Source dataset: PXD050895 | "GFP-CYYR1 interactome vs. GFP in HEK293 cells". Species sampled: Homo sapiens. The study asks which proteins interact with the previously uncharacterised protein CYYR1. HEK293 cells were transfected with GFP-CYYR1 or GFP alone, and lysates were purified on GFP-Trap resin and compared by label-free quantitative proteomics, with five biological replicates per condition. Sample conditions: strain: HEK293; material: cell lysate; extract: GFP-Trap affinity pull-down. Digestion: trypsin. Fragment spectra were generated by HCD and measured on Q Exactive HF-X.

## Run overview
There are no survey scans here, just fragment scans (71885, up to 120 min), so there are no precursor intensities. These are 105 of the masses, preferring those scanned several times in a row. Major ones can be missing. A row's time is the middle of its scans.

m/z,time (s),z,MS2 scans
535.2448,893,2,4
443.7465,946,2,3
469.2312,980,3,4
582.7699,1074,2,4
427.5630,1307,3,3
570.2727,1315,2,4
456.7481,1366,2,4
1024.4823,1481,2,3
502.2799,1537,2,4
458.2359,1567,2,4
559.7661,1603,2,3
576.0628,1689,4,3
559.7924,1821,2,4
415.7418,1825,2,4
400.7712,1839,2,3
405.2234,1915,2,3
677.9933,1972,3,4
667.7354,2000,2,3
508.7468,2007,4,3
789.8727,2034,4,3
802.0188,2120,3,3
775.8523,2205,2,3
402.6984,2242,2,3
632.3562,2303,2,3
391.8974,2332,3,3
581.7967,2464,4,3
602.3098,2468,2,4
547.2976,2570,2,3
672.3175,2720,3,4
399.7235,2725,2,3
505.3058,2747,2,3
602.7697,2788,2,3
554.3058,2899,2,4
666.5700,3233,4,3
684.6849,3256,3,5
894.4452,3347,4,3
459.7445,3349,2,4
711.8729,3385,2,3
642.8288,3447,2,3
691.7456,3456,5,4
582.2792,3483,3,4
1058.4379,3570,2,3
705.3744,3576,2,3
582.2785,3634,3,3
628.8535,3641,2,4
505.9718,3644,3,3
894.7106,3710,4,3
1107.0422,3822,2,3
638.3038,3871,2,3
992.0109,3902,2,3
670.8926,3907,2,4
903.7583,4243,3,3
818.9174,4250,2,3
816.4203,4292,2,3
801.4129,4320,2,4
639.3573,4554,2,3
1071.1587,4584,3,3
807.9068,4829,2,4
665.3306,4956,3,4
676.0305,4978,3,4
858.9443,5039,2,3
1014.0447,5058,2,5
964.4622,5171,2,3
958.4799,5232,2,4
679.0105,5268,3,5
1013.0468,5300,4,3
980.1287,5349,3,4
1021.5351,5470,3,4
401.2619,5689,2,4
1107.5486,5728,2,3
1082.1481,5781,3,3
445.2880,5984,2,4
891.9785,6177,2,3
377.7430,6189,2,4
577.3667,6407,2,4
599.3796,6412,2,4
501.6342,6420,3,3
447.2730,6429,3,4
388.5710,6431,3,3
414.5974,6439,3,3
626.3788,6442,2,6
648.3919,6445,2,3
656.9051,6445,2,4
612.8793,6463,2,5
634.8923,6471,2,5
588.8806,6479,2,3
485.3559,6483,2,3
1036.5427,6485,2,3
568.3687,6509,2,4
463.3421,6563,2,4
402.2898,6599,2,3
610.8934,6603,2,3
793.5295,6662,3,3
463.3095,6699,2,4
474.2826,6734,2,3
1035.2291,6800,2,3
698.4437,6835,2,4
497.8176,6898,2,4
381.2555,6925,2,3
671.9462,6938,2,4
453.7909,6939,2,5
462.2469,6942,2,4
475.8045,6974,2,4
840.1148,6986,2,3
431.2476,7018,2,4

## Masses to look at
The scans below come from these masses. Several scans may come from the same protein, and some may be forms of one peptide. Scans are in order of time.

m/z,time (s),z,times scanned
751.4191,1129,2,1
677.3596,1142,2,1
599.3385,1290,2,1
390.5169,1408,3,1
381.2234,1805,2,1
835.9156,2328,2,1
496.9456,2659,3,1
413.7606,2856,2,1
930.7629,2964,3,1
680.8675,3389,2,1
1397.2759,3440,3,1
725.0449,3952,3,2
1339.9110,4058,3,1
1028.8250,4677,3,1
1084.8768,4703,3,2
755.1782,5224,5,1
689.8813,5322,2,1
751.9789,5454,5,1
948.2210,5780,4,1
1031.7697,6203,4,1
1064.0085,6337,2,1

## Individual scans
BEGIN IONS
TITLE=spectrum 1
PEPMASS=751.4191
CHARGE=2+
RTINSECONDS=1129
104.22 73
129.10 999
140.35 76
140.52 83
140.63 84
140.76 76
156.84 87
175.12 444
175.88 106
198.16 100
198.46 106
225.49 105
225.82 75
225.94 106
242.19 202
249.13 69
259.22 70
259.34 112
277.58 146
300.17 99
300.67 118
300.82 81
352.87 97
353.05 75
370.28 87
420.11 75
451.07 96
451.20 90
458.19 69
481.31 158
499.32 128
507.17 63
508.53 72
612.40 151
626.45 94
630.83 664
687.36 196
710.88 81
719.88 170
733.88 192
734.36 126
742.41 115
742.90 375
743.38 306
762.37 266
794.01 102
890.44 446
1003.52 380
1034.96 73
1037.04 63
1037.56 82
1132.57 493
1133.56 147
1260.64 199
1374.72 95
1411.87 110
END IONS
Labelled peaks: 175.12 [y1+], 242.19 [b2+], 370.28 [b3+], 481.31 [b4-H2O+], 499.32 [b4+], 612.40 [b5+], 630.83 [y10++], 687.36 [y11++], 742.41 [p-H2O++], 742.90 [p-NH3++], 762.37 [y6+], 890.44 [y7+], 1003.52 [y8+], 1132.57 [y9+], 1260.64 [y10+]
Shortlist:
#1 KLKEIQTTQQER (very high, 99%)

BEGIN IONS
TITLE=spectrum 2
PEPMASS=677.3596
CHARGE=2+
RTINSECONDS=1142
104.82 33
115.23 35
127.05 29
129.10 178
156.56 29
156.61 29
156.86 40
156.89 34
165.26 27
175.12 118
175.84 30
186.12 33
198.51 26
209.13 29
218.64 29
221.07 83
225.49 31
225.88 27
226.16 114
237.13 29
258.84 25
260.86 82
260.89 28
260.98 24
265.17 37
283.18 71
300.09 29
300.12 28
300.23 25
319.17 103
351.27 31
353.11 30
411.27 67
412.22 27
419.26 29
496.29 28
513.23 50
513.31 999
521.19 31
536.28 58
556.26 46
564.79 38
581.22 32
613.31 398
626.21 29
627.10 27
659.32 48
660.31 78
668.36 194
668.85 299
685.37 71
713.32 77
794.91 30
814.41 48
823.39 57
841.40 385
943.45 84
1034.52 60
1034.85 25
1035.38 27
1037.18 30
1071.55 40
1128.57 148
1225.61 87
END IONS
Labelled peaks: 175.12 [y1+], 186.12 [internal-GK], 209.13 [b2-NH3+], 226.16 [b2+], 265.17 [b3-H2O+], 283.18 [b3+], 411.27 [b4+], 412.22 [internal-PGKE], 496.29 [y4-NH3+], 513.31 [y4+], 536.28 [y9++], 564.79 [y10++], 613.31 [y11++], 668.36 [p-H2O++], 668.85 [p-NH3++], 685.37 [y6+], 814.41 [y7+], 823.39 [b8-H2O+], 841.40 [b8+], 943.45 [y8+], 1034.52 [b10-NH3+], 1071.55 [y9+], 1128.57 [y10+], 1225.61 [y11+]
Shortlist:
#1 KPGKEEGDPLQR (very high, 99%)

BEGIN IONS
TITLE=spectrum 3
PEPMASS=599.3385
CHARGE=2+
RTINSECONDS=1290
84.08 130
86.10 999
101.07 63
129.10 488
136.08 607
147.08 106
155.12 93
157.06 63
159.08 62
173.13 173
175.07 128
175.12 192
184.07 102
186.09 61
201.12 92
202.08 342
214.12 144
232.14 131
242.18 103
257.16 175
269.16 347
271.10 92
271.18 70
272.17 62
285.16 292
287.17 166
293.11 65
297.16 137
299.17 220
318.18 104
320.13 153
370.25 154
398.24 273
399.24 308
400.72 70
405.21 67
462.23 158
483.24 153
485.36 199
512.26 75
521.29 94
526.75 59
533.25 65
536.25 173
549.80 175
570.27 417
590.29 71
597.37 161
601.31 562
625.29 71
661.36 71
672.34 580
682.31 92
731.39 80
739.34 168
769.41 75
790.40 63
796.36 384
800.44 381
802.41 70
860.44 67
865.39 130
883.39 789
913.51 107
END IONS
Labelled peaks: 84.08 [K-NH3 immonium], 86.10 [L/I immonium], 101.07 [Q immonium], 129.10 [a2+], 175.12 [y1+], 186.09 [internal-GGA], 214.12 [b3+], 257.16 [a4+], 285.16 [b4+], 299.17 [internal-GGAL], 370.25 [a5+], 398.24 [b5+], 400.72 [y7++], 521.29 [y10++], 549.80 [y11++], 597.37 [b7+], 601.31 [y5+], 672.34 [y6+], 800.44 [y7+], 913.51 [y8+]
Shortlist:
#1 VGGALKAPSQNR (very high, 99%)
Probable co-eluting peptide: GGSISGGGYGSGGGK [z=2] - 202.08 [b3+], 318.18 [y4+], 405.21 [y5+], 462.23 [y6+], 625.29 [y7+], 682.31 [y8+], 739.34 [y9+], 796.36 [y10+], 883.39 [y11+]

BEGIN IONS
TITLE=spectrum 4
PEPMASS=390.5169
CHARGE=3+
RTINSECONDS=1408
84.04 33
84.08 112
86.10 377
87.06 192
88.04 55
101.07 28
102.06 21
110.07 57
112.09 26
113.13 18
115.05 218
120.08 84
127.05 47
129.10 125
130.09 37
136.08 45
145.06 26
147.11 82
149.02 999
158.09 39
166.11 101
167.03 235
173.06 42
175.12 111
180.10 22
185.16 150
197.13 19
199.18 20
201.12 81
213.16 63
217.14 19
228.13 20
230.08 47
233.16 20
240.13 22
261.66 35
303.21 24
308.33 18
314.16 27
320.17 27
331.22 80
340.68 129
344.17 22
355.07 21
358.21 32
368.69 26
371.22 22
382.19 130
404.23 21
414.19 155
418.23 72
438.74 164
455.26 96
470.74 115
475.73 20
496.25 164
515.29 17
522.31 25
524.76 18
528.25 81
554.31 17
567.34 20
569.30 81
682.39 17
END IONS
Labelled peaks: 86.10 [L/I immonium], 87.06 [a2+], 88.04 [D immonium], 112.09 [R-NH3 immonium], 115.05 [b2+], 136.08 [Y immonium], 158.09 [y1-NH3+], 166.11 [y2++], 175.12 [y1+], 230.08 [b3+], 314.16 [y7+++], 331.22 [y2+], 340.68 [y5++], 382.19 [y6-CH4SO++], 414.19 [y6++], 438.74 [y7-CH4SO++], 470.74 [y7++], 496.25 [y8-CH4SO++], 528.25 [y8++]
Shortlist:
#1 GGDLM[Oxidation]AYDRR (very high, 99%)

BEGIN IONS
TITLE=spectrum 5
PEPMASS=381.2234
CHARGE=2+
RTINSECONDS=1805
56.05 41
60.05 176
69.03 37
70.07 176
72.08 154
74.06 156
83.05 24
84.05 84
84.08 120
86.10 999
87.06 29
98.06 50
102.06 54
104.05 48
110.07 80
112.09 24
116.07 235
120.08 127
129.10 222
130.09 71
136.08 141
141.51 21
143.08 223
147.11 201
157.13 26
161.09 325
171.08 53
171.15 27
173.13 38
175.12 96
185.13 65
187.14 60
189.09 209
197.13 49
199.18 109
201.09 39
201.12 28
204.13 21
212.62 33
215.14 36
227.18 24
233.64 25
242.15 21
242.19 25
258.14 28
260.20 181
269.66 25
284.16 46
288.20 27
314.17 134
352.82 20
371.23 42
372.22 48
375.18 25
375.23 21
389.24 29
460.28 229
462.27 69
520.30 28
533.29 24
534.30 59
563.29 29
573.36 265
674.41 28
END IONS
Labelled peaks: 60.05 [a1+], 74.06 [T immonium], 84.05 [E-H2O immonium], 84.08 [K-NH3 immonium], 86.10 [L/I immonium], 102.06 [E immonium], 129.10 [y1-H2O+], 130.09 [y1-NH3+], 147.11 [y1+], 157.13 [internal-LA-CO], 161.09 [a2+], 171.08 [b2-H2O+], 185.13 [internal-LA], 187.14 [internal-TL-CO], 189.09 [b2+], 197.13 [internal-TL-H2O], 201.09 [internal-AE], 215.14 [internal-TL], 242.19 [y2-H2O+], 260.20 [y2+], 284.16 [b3-H2O+], 314.17 [internal-LAE], 371.23 [y3-H2O+], 372.22 [p-H2O++], 389.24 [y3+], 460.28 [y4+], 573.36 [y5+], 674.41 [y6+]
Shortlist:
#1 STLAELK (very high, 99%)

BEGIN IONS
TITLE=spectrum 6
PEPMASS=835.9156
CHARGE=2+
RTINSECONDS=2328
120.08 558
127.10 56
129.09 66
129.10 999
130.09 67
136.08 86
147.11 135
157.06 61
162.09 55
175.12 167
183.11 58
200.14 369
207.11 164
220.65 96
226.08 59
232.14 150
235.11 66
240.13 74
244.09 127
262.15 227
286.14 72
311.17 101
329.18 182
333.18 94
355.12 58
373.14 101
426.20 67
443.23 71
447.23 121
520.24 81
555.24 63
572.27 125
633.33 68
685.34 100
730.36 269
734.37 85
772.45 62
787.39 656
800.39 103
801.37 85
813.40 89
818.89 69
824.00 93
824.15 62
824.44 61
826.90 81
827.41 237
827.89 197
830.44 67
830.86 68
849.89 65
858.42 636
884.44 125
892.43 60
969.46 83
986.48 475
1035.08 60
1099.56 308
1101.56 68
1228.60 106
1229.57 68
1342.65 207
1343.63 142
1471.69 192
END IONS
Labelled peaks: 175.12 [y1+], 183.11 [b2-NH3+], 200.14 [b2+], 226.08 [internal-EN-H2O], 232.14 [y2+], 244.09 [internal-EN], 311.17 [b3-H2O+], 329.18 [b3+], 333.18 [y3+], 355.12 [internal-ENE-H2O], 373.14 [internal-ENE], 426.20 [b4-NH3+], 443.23 [b4+], 447.23 [y4+], 555.24 [b5-NH3+], 572.27 [b5+], 685.34 [b6+], 730.36 [y6+], 787.39 [y7+], 800.39 [y14++], 813.40 [b7+], 826.90 [p-H2O++], 827.41 [p-NH3++], 858.42 [y8+], 884.44 [b8+], 969.46 [y9-NH3+], 986.48 [y9+], 1099.56 [y10+], 1228.60 [y11+], 1342.65 [y12+], 1471.69 [y13+]
Shortlist:
#1 AKENELQAGPWNTGR (very high, 99%)

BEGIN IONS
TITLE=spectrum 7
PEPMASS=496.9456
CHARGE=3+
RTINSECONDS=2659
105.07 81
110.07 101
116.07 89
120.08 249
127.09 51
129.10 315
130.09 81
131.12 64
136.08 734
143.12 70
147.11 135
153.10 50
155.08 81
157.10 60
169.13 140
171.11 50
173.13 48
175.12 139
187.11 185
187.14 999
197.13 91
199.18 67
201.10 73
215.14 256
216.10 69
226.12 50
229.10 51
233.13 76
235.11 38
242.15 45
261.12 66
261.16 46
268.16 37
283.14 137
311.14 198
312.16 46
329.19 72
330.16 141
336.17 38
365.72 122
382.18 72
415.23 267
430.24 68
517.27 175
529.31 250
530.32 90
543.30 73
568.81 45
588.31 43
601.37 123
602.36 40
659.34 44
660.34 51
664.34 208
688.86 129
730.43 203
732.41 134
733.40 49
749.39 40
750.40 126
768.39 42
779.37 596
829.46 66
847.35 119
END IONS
Labelled peaks: 129.10 [a2+], 130.09 [y1-NH3+], 136.08 [Y immonium], 147.11 [y1+], 157.10 [b2+], 365.72 [y6++], 568.81 [y10++], 730.43 [y6+]
Shortlist:
#1 VGPVAATYPMLNKK (high, 90%)

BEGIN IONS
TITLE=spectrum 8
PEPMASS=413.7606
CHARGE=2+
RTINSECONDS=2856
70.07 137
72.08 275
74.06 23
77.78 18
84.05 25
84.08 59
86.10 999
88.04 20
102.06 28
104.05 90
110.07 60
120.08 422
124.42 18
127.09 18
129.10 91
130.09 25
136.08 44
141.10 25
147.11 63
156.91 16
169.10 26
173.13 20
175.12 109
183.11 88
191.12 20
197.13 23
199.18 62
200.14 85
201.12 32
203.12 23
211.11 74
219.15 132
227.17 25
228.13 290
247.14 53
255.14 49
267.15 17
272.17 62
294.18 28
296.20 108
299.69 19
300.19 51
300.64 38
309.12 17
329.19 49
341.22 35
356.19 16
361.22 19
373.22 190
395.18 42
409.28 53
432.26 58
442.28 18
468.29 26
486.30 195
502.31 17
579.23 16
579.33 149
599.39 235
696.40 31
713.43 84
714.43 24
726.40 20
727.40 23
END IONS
Labelled peaks: 70.07 [P immonium], 74.06 [T immonium], 86.10 [L/I immonium], 175.12 [y1+], 199.18 [internal-LL-CO], 200.14 [a2+], 211.11 [b2-NH3+], 227.17 [internal-LL], 228.13 [b2+], 255.14 [y2-NH3+], 272.17 [y2+], 341.22 [b3+], 356.19 [y3-NH3+], 373.22 [y3+], 468.29 [y4-H2O+], 486.30 [y4+], 599.39 [y5+], 696.40 [y6-NH3+], 713.43 [y6+]
Shortlist:
#1 LNLLTPR (very high, 98%)

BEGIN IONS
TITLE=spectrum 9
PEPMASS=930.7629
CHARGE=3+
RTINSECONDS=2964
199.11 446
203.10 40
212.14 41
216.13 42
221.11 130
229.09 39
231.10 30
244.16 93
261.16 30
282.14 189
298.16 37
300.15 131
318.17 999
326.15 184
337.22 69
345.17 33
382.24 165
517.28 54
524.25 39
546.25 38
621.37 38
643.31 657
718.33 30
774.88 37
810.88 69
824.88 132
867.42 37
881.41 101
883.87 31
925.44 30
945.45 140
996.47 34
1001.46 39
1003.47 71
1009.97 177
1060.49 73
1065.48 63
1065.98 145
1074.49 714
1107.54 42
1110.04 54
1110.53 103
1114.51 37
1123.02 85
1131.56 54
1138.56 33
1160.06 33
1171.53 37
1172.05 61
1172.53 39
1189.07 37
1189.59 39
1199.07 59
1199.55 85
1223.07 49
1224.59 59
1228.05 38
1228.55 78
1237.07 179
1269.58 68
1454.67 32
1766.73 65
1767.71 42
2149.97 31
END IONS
Labelled peaks: 199.11 [internal-PT], 203.10 [y2-H2O+], 221.11 [y2+], 300.15 [y3-H2O+], 318.17 [y3+], 326.15 [internal-PPM], 382.24 [b4+], 524.25 [internal-PPMPT], 546.25 [y5+], 621.37 [b7+], 643.31 [y6+], 824.88 [b18++], 881.41 [b19++], 945.45 [b20++], 1001.46 [b21-NH3++], 1009.97 [b21++], 1065.48 [b22-H2O++], 1065.98 [b22-NH3++], 1074.49 [b22++], 1114.51 [b23-NH3++], 1123.02 [b23++], 1171.53 [b24++], 1228.05 [b25-H2O++], 1228.55 [b25-NH3++], 1237.07 [b25++], 1269.58 [b14+], 1454.67 [b16+]
Shortlist:
#1 KGPVPAATNGCTGDANGHLQEEPPMPTT (very high, 99%)

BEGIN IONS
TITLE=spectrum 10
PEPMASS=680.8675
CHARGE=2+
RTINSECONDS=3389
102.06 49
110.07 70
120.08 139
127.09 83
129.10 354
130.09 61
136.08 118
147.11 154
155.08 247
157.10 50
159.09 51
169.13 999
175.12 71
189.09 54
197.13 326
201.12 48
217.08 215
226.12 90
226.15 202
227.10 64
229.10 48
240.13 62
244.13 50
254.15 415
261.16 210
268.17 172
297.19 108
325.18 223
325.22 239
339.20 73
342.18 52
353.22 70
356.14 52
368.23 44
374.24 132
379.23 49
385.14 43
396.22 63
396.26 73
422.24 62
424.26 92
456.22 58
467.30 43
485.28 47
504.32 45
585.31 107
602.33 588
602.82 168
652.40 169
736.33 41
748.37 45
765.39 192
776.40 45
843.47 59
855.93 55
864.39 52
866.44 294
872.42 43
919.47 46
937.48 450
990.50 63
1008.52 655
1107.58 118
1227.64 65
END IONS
Against scan 7, the neutral mass is about 128.09 Da lighter. Shared peaks include that scan's b2+ and y1+. Moved by the same mass: that scan's y6+ to 602.33 (y5+ here).
Labelled peaks: 127.09 [internal-GP-CO], 129.10 [a2+], 130.09 [y1-NH3+], 136.08 [Y immonium], 147.11 [y1+], 155.08 [internal-GP], 157.10 [b2+], 169.13 [internal-PV-CO], 197.13 [internal-PV], 226.15 [a3+], 229.10 [internal-PM], 244.13 [y2-NH3+], 254.15 [b3+], 261.16 [y2+], 268.17 [internal-PVA], 325.18 [internal-GPVA], 325.22 [a4+], 339.20 [internal-PVAA], 342.18 [internal-PML], 353.22 [b4+], 374.24 [y3+], 396.26 [a5+], 424.26 [b5+], 456.22 [internal-PMLN], 585.31 [y5-NH3+], 602.33 [y5+], 602.82 [y11++], 748.37 [y6-NH3+], 765.39 [y6+], 866.44 [y7+], 919.47 [y8-H2O+], 937.48 [y8+], 990.50 [y9-H2O+], 1008.52 [y9+], 1107.58 [y10+]
Shortlist:
#1 VGPVAATYPMLNK (very high, 99%)

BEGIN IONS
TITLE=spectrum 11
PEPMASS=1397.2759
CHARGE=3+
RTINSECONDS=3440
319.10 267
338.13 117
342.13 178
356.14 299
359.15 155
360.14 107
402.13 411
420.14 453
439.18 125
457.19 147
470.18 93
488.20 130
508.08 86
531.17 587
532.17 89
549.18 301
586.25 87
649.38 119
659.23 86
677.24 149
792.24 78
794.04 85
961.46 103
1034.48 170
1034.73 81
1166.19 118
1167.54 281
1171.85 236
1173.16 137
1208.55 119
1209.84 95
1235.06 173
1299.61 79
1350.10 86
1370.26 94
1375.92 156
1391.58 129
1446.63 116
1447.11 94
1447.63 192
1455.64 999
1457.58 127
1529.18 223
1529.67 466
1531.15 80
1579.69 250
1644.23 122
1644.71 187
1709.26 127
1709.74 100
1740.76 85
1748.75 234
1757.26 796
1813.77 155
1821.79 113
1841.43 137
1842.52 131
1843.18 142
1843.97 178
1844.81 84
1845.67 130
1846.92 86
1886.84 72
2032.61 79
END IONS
Labelled peaks: 319.10 [b2+], 356.14 [b3-CH4SO+], 359.15 [internal-TEQ], 402.13 [b3-H2O+], 420.14 [b3+], 457.19 [internal-PEET], 488.20 [internal-ETEQ], 531.17 [b4-H2O+], 549.18 [b4+], 649.38 [y5+], 659.23 [b5-H2O+], 677.24 [b5+], 1034.48 [y17++], 1167.54 [y9+], 1235.06 [y21++], 1299.61 [y22++], 1350.10 [y23++], 1391.58 [p-NH3+++], 1446.63 [y25-H2O++], 1455.64 [y25++], 1529.18 [y26++], 1529.67 [y26++ isotope], 1579.69 [y13+], 1644.23 [y28++], 1748.75 [y30-NH3++], 1757.26 [y30++]
Shortlist:
#1 [Acetyl]-M[Oxidation]ETEQPEETFPNTETNGEFGKRPAEDMEEEQAFKR (high, 90%)

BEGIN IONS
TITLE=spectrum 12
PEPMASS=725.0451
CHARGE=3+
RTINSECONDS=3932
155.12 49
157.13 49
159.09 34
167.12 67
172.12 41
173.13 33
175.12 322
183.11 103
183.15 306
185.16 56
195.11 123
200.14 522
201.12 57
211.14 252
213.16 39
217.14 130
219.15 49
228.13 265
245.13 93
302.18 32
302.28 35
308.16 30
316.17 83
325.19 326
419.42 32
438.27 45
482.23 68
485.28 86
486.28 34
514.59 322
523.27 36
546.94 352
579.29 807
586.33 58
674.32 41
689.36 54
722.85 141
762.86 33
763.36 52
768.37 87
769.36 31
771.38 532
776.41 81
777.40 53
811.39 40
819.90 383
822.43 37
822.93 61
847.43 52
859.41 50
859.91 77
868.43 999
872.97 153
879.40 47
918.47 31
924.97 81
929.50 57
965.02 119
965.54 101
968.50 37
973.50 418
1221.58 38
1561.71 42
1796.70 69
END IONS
Labelled peaks: 167.12 [internal-PP-CO], 175.12 [y1+], 183.15 [internal-LP-CO], 195.11 [internal-PP], 200.14 [a2+], 211.14 [internal-LP], 217.14 [internal-LM-CO], 228.13 [b2+], 245.13 [internal-LM], 308.16 [b3-NH3+], 316.17 [internal-LMA], 325.19 [b3+], 438.27 [b4+], 674.32 [y12++], 722.85 [y13++], 762.86 [y14-NH3++], 763.36 [y14-NH3++ isotope], 768.37 [y6+], 771.38 [y14++], 811.39 [y15-NH3++], 819.90 [y15++], 859.41 [y16-H2O++], 859.91 [y16-NH3++], 868.43 [y16++], 924.97 [y17++], 973.50 [y18++]
Shortlist:
#1 NLPLPPPPPPRGGDLMAYDR (high, 90%)

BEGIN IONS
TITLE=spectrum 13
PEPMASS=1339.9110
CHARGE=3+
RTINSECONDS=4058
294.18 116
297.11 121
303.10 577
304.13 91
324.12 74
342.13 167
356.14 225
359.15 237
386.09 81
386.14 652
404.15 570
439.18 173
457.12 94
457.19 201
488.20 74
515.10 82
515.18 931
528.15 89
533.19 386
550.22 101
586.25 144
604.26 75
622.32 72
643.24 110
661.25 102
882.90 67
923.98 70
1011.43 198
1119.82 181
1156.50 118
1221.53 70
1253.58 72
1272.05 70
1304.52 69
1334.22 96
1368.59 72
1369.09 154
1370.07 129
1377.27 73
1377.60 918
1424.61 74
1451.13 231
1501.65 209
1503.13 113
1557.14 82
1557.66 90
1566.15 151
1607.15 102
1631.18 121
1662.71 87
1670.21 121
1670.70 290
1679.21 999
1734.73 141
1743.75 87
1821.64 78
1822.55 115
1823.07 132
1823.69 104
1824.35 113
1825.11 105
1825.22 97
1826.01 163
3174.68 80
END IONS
Labelled peaks: 294.18 [y2+], 303.10 [b2+], 356.14 [internal-PEE], 359.15 [internal-TEQ], 386.14 [b3-H2O+], 404.15 [b3+], 457.19 [internal-PEET], 488.20 [internal-ETEQ], 515.18 [b4-H2O+], 533.19 [b4+], 622.32 [y5+], 643.24 [b5-H2O+], 661.25 [b5+], 882.90 [y15++], 1011.43 [y8+], 1221.53 [y21++], 1272.05 [y22++], 1334.22 [p-NH3+++], 1368.59 [y24-H2O++], 1369.09 [y24-NH3++], 1377.60 [y24++], 1451.13 [y25++], 1501.65 [y26++], 1557.66 [y27-NH3++], 1566.15 [y27++], 1670.21 [y29-H2O++], 1670.70 [y29-NH3++], 1679.21 [y29++], 1734.73 [y30-NH3++]
Shortlist:
#1 [Acetyl]-METEQPEETFPNTETNGEFGKRPAEDMEEEQAFK (high, 90%)

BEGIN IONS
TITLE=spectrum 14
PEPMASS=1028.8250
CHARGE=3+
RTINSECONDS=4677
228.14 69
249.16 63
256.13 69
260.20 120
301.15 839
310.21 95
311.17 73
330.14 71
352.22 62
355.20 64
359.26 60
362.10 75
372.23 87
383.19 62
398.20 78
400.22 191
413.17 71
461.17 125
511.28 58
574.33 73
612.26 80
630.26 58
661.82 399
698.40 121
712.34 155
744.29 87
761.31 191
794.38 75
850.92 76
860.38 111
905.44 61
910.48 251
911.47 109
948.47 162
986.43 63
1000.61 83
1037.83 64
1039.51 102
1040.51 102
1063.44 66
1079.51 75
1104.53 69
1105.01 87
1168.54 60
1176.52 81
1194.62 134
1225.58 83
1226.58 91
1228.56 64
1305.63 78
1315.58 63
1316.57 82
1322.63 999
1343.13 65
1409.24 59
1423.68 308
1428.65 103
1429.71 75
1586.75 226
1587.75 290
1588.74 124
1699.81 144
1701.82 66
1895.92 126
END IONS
Labelled peaks: 228.14 [internal-VQ], 260.20 [y2+], 301.15 [b3+], 310.21 [internal-PVL], 311.17 [internal-NPV], 359.26 [y3+], 362.10 [internal-DDM], 372.23 [a4+], 383.19 [b4-NH3+], 398.20 [internal-SNPV], 400.22 [b4+], 413.17 [internal-PGEE], 461.17 [internal-VDDM], 612.26 [b6-H2O+], 630.26 [b6+], 661.82 [y12++], 698.40 [y6+], 712.34 [y13++], 744.29 [b7-NH3+], 761.31 [b7+], 860.38 [b8+], 910.48 [y8+], 948.47 [y17++], 1039.51 [y9+], 1040.51 [y19-NH3++], 1104.53 [y20-NH3++], 1168.54 [y10+], 1225.58 [y11+], 1226.58 [y11+ isotope], 1305.63 [y12-NH3+], 1322.63 [y12+], 1343.13 [y24++], 1423.68 [y13+], 1586.75 [y14+], 1587.75 [y14+ isotope], 1699.81 [y15+]
Shortlist:
#1 SNVVDDMVQSNPVLYTPGEEPDHCVVIK (very high, 99%)

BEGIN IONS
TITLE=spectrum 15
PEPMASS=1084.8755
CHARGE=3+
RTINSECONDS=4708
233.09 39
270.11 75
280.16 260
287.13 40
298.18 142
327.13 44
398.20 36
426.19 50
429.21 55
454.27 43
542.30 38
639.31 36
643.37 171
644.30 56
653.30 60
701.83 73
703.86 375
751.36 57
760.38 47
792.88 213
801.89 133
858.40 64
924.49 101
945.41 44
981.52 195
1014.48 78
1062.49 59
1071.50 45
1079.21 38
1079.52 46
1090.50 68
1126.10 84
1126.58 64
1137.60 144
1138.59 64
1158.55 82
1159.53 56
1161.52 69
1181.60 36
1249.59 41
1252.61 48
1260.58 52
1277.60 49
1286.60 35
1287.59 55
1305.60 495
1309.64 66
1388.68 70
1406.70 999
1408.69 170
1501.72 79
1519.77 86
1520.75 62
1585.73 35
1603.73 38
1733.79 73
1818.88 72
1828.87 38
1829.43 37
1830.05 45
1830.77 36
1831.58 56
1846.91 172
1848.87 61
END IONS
Labelled peaks: 233.09 [internal-TM], 270.11 [b3-NH3+], 280.16 [internal-PVT-H2O], 287.13 [b3+], 298.18 [internal-PVT], 327.13 [internal-PGDG], 426.19 [internal-PGDGV], 429.21 [internal-PVTM], 454.27 [y4+], 542.30 [internal-PVTML], 644.30 [b12-H2O++], 653.30 [b12++], 701.83 [b13++], 703.86 [y14++], 751.36 [b14++], 792.88 [b15-H2O++], 801.89 [b15++], 858.40 [b16-H2O++], 924.49 [y8+], 981.52 [y9+], 1014.48 [b9+], 1071.50 [b10+], 1079.21 [p-NH3+++], 1137.60 [y11+], 1158.55 [b11+], 1277.60 [a12+], 1287.59 [b12-H2O+], 1305.60 [b12+], 1309.64 [y13+], 1388.68 [y14-H2O+], 1406.70 [y14+], 1501.72 [b14+], 1519.77 [y15+], 1585.73 [b15-NH3+], 1733.79 [b16+], 1828.87 [b17-H2O+], 1846.91 [b17+]
Shortlist:
#1 SQAEDVRVEGSFPVTMLPGDGVGPELMHAVK (very high, 99%)

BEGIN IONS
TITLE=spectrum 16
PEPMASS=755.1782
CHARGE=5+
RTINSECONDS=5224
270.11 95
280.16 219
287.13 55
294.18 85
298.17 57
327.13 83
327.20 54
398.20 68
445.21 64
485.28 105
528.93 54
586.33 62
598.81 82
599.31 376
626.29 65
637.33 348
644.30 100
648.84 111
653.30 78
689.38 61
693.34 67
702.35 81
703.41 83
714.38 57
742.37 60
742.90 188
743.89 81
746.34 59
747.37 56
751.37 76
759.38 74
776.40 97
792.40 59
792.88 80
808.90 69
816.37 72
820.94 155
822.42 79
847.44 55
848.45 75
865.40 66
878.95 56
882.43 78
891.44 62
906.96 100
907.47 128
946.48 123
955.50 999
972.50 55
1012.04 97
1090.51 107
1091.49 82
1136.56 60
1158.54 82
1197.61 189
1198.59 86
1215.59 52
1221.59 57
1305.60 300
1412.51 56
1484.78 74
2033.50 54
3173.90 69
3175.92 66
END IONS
Against scan 15, this peptide measures about 519.25 Da heavier. The peaks in common include scan 15's b3+, b11+, b12+, b12++ and b14++.
Labelled peaks: 270.11 [b3-NH3+], 280.16 [internal-PVT-H2O], 287.13 [b3+], 294.18 [y2+], 298.17 [internal-PVT], 327.13 [internal-PGDG], 445.21 [internal-PVTM[Oxidation]], 637.33 [y18+++], 644.30 [b12-H2O++], 653.30 [b12++], 714.38 [y12++], 742.37 [b14-H2O++], 742.90 [y13++], 751.37 [b14++], 792.88 [b15-H2O++], 820.94 [y15++], 906.96 [y17++], 907.47 [y17++ isotope], 946.48 [y18-H2O++], 955.50 [y18++], 1012.04 [y19++], 1158.54 [b11+], 1221.59 [b24++], 1305.60 [b12+], 1484.78 [y13+]
Shortlist:
#1 SQAEDVRVEGSFPVTM[Oxidation]LPGDGVGPELMHAVKEVFK (high, 90%)

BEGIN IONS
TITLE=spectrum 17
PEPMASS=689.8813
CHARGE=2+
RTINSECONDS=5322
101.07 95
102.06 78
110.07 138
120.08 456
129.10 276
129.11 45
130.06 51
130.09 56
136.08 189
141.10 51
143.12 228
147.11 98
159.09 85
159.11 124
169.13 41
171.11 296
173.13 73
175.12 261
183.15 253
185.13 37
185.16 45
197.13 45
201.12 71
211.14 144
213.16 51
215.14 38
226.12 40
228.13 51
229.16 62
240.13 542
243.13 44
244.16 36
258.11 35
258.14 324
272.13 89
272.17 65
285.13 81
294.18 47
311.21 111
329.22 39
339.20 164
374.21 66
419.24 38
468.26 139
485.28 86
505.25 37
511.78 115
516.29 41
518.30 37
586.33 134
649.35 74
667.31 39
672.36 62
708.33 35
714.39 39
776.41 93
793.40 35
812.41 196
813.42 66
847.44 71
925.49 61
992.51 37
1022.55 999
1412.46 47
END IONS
Labelled peaks: 120.08 [F immonium], 129.11 [R immonium], 136.08 [Y immonium], 143.12 [a2+], 169.13 [internal-VP-CO], 171.11 [b2+], 173.13 [internal-LS-CO], 175.12 [y1+], 183.15 [internal-PI-CO], 197.13 [internal-VP], 201.12 [internal-LS], 211.14 [internal-PI], 240.13 [b3-H2O+], 258.14 [b3+], 272.17 [y2+], 339.20 [b4-H2O+], 374.21 [internal-PIY], 419.24 [y3+], 505.25 [internal-PIYM], 511.78 [y8++], 518.30 [y4+], 649.35 [y5+], 812.41 [y6+], 925.49 [y7+], 1022.55 [y8+]
Shortlist:
#1 GLSVPIYMVFPR (very high, 99%)

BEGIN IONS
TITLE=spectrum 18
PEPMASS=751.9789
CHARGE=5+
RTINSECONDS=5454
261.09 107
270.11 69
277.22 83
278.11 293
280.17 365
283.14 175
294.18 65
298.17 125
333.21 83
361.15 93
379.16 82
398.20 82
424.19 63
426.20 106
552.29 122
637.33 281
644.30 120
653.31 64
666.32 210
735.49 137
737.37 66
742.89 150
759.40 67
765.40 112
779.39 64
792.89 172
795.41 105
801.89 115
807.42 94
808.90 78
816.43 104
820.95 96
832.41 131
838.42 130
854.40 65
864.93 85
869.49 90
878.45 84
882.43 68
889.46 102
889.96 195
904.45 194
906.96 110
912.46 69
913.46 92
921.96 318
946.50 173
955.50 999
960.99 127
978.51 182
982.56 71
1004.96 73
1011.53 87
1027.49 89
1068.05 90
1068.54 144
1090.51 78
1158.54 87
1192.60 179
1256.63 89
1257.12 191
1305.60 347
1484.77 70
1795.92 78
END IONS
Compared with scan 16, this peptide measures about 16.00 Da lighter. The peaks in common include that scan's b12++, y2+, y13+, y13++, y15++, y17++, y18++ and y18+++.
Labelled peaks: 270.11 [b3-NH3+], 280.17 [internal-PVT-H2O], 294.18 [y2+], 298.17 [internal-PVT], 426.20 [internal-PGDGV], 637.33 [y18+++], 644.30 [b12-H2O++], 653.31 [b12++], 742.89 [y13++], 792.89 [b15-H2O++], 801.89 [b15++], 820.95 [y15++], 878.45 [y16++], 906.96 [y17++], 946.50 [y18-H2O++], 955.50 [y18++], 1068.54 [y20-H2O++], 1158.54 [b11+], 1305.60 [b12+], 1484.77 [y13+], 1795.92 [y17-NH3+]
Shortlist:
#1 SQAEDVRVEGSFPVTMLPGDGVGPELMHAVKEVFK (high, 90%)
Probable co-eluting peptide: LSFEDFVTMTASR [z=2] - 666.32 [y6+], 765.40 [y7+], 912.46 [y8+], 1027.49 [y9+]

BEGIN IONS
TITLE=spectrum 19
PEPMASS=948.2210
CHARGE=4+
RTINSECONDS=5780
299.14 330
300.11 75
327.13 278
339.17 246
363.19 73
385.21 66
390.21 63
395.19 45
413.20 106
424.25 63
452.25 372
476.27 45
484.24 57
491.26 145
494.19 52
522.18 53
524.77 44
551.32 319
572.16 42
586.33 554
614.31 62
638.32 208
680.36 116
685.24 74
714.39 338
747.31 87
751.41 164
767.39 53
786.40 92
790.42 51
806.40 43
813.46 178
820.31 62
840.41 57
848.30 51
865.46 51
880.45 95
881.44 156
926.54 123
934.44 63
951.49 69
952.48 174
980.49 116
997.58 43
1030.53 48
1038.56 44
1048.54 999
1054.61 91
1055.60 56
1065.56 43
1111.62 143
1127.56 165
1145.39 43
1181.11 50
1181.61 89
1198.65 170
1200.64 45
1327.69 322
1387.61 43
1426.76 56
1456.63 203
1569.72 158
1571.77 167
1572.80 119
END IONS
Labelled peaks: 363.19 [y3+], 413.20 [b4-H2O+], 476.27 [y4+], 484.24 [b5-H2O+], 786.40 [y13++], 840.41 [b8-H2O+], 865.46 [y7+], 980.49 [y8+], 1127.56 [y9+], 1181.11 [y21++], 1181.61 [y21++ isotope], 1327.69 [y11+]
Shortlist:
#1 ETSLAENIWQEQPHSKGPSVPFSIFDEFLLSEK (high, 90%)

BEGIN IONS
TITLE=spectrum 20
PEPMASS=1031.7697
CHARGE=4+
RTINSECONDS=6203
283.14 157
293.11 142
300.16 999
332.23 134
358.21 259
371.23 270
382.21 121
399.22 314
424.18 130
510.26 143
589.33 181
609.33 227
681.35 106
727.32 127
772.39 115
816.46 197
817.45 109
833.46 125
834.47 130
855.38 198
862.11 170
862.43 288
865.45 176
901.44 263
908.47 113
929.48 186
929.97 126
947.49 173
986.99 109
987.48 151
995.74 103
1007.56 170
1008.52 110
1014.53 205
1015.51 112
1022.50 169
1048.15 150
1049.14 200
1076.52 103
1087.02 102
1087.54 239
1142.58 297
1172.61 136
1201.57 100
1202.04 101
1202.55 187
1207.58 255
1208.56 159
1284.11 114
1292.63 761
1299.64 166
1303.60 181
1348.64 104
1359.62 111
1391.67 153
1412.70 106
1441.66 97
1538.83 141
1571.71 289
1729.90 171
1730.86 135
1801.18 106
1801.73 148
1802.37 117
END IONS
Labelled peaks: 283.14 [internal-PGQ], 293.11 [internal-YE], 300.16 [b3+], 332.23 [y3+], 371.23 [a4+], 382.21 [internal-VPGQ], 399.22 [b4+], 510.26 [internal-PGQVQ], 589.33 [y6+], 609.33 [internal-PGQVQV], 681.35 [b7+], 816.46 [y9+], 862.11 [y25+++], 865.45 [y17++], 908.47 [b9+], 929.48 [y18++], 947.49 [y10+], 986.99 [y19++], 1007.56 [b10+], 1022.50 [y20++], 1076.52 [y11+], 1087.02 [y21++], 1207.58 [y12+], 1284.11 [y25-NH3++], 1292.63 [y25++], 1299.64 [b12+], 1729.90 [y17+]
Shortlist:
#1 AIDVPGQVQVYELQPSNLEADQPLQAIMEMGAVAADKGK (high, 90%)

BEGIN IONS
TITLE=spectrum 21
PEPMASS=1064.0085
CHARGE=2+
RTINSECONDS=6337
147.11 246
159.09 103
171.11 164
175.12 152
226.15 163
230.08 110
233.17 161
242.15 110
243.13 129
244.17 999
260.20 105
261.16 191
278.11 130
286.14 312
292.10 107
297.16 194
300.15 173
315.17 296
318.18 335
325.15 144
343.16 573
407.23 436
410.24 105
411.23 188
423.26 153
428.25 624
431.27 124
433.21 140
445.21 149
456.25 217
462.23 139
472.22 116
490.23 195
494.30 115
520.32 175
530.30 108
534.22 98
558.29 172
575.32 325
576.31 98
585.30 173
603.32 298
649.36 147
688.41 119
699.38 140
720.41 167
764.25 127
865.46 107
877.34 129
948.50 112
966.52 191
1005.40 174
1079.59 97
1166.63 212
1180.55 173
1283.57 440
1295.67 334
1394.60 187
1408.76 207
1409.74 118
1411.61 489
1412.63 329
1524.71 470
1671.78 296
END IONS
Labelled peaks: 147.11 [y1+], 171.11 [b2+], 226.15 [y2-H2O+], 230.08 [internal-GDG], 233.17 [internal-LF-CO], 242.15 [internal-LQ], 243.13 [internal-EL], 244.17 [y2+], 261.16 [internal-LF], 286.14 [b3+], 300.15 [internal-EVA], 315.17 [a4+], 318.18 [internal-GLF], 325.15 [b4-H2O+], 343.16 [b4+], 407.23 [y3+], 428.25 [a5+], 431.27 [internal-GLFL], 433.21 [internal-DGLF], 456.25 [b5+], 520.32 [y4+], 575.32 [a6+], 585.30 [b6-H2O+], 603.32 [b6+], 649.36 [y5+], 948.50 [y8+], 1180.55 [y10+], 1283.57 [y11+], 1394.60 [y12-NH3+], 1411.61 [y12+], 1524.71 [y13+], 1671.78 [y14+]
Shortlist:
#1 LGDGLFLQCCEEVAELYPK (very high, 99%)

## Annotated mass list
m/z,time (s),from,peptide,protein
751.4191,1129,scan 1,KLKEIQTTQQER,BUB1B
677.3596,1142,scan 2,KPGKEEGDPLQR,BUB1B
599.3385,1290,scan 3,VGGALKAPSQNR,BUB1B
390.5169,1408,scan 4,GGDLM[Oxidation]AYDRR,HNRNPK
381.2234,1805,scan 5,STLAELK,BUB1B
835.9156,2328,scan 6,AKENELQAGPWNTGR,BUB1B
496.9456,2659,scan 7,VGPVAATYPMLNKK,ISYNA1
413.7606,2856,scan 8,LNLLTPR,DICER1 (or a close relative)
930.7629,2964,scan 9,KGPVPAATNGCTGDANGHLQEEPPMPTT,ISYNA1
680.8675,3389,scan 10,VGPVAATYPMLNK,ISYNA1
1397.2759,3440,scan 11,[Acetyl]-M[Oxidation]ETEQPEETFPNTETNGEFGKRPAEDMEEEQAFKR,HNRNPK
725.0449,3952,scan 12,NLPLPPPPPPRGGDLMAYDR,HNRNPK
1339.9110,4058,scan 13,[Acetyl]-METEQPEETFPNTETNGEFGKRPAEDMEEEQAFK,HNRNPK
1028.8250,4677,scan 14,SNVVDDMVQSNPVLYTPGEEPDHCVVIK,ISYNA1
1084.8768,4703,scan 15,SQAEDVRVEGSFPVTMLPGDGVGPELMHAVK,IDH3B
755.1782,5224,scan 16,SQAEDVRVEGSFPVTM[Oxidation]LPGDGVGPELMHAVKEVFK,IDH3B
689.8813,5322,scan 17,GLSVPIYMVFPR,VPS26C
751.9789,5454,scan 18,SQAEDVRVEGSFPVTMLPGDGVGPELMHAVKEVFK,IDH3B
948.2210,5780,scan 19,ETSLAENIWQEQPHSKGPSVPFSIFDEFLLSEK,BUB1B
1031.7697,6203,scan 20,AIDVPGQVQVYELQPSNLEADQPLQAIMEMGAVAADKGK,BAG3
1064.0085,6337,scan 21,LGDGLFLQCCEEVAELYPK,IDH3B

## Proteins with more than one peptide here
- Scans 1, 2, 3, 5, 6 and 19: 6 peptides of Mitotic checkpoint serine/threonine-protein kinase BUB1 beta (BUB1B, O60566). These scans cover residues 225-231, 245-256, 303-317, 370-381, 452-463 and 507-539 of its 1050 residues.
- Scans 4, 11, 12 and 13: 4 peptides of Heterogeneous nuclear ribonucleoprotein K (HNRNPK, P61978). These scans cover residues 1-35 and 306-326 of its 463 residues.
- Scans 7, 9, 10 and 14: 4 peptides of Inositol-3-phosphate synthase 1 (ISYNA1, Q9NPH2). These scans cover residues 357-384 and 518-558 of its 558 residues.
- Scans 15, 16, 18 and 21: 3 peptides of Isocitrate dehydrogenase [NAD] subunit beta, mitochondrial (IDH3B, O43837). These scans cover residues 38-72 and 224-242 of its 385 residues.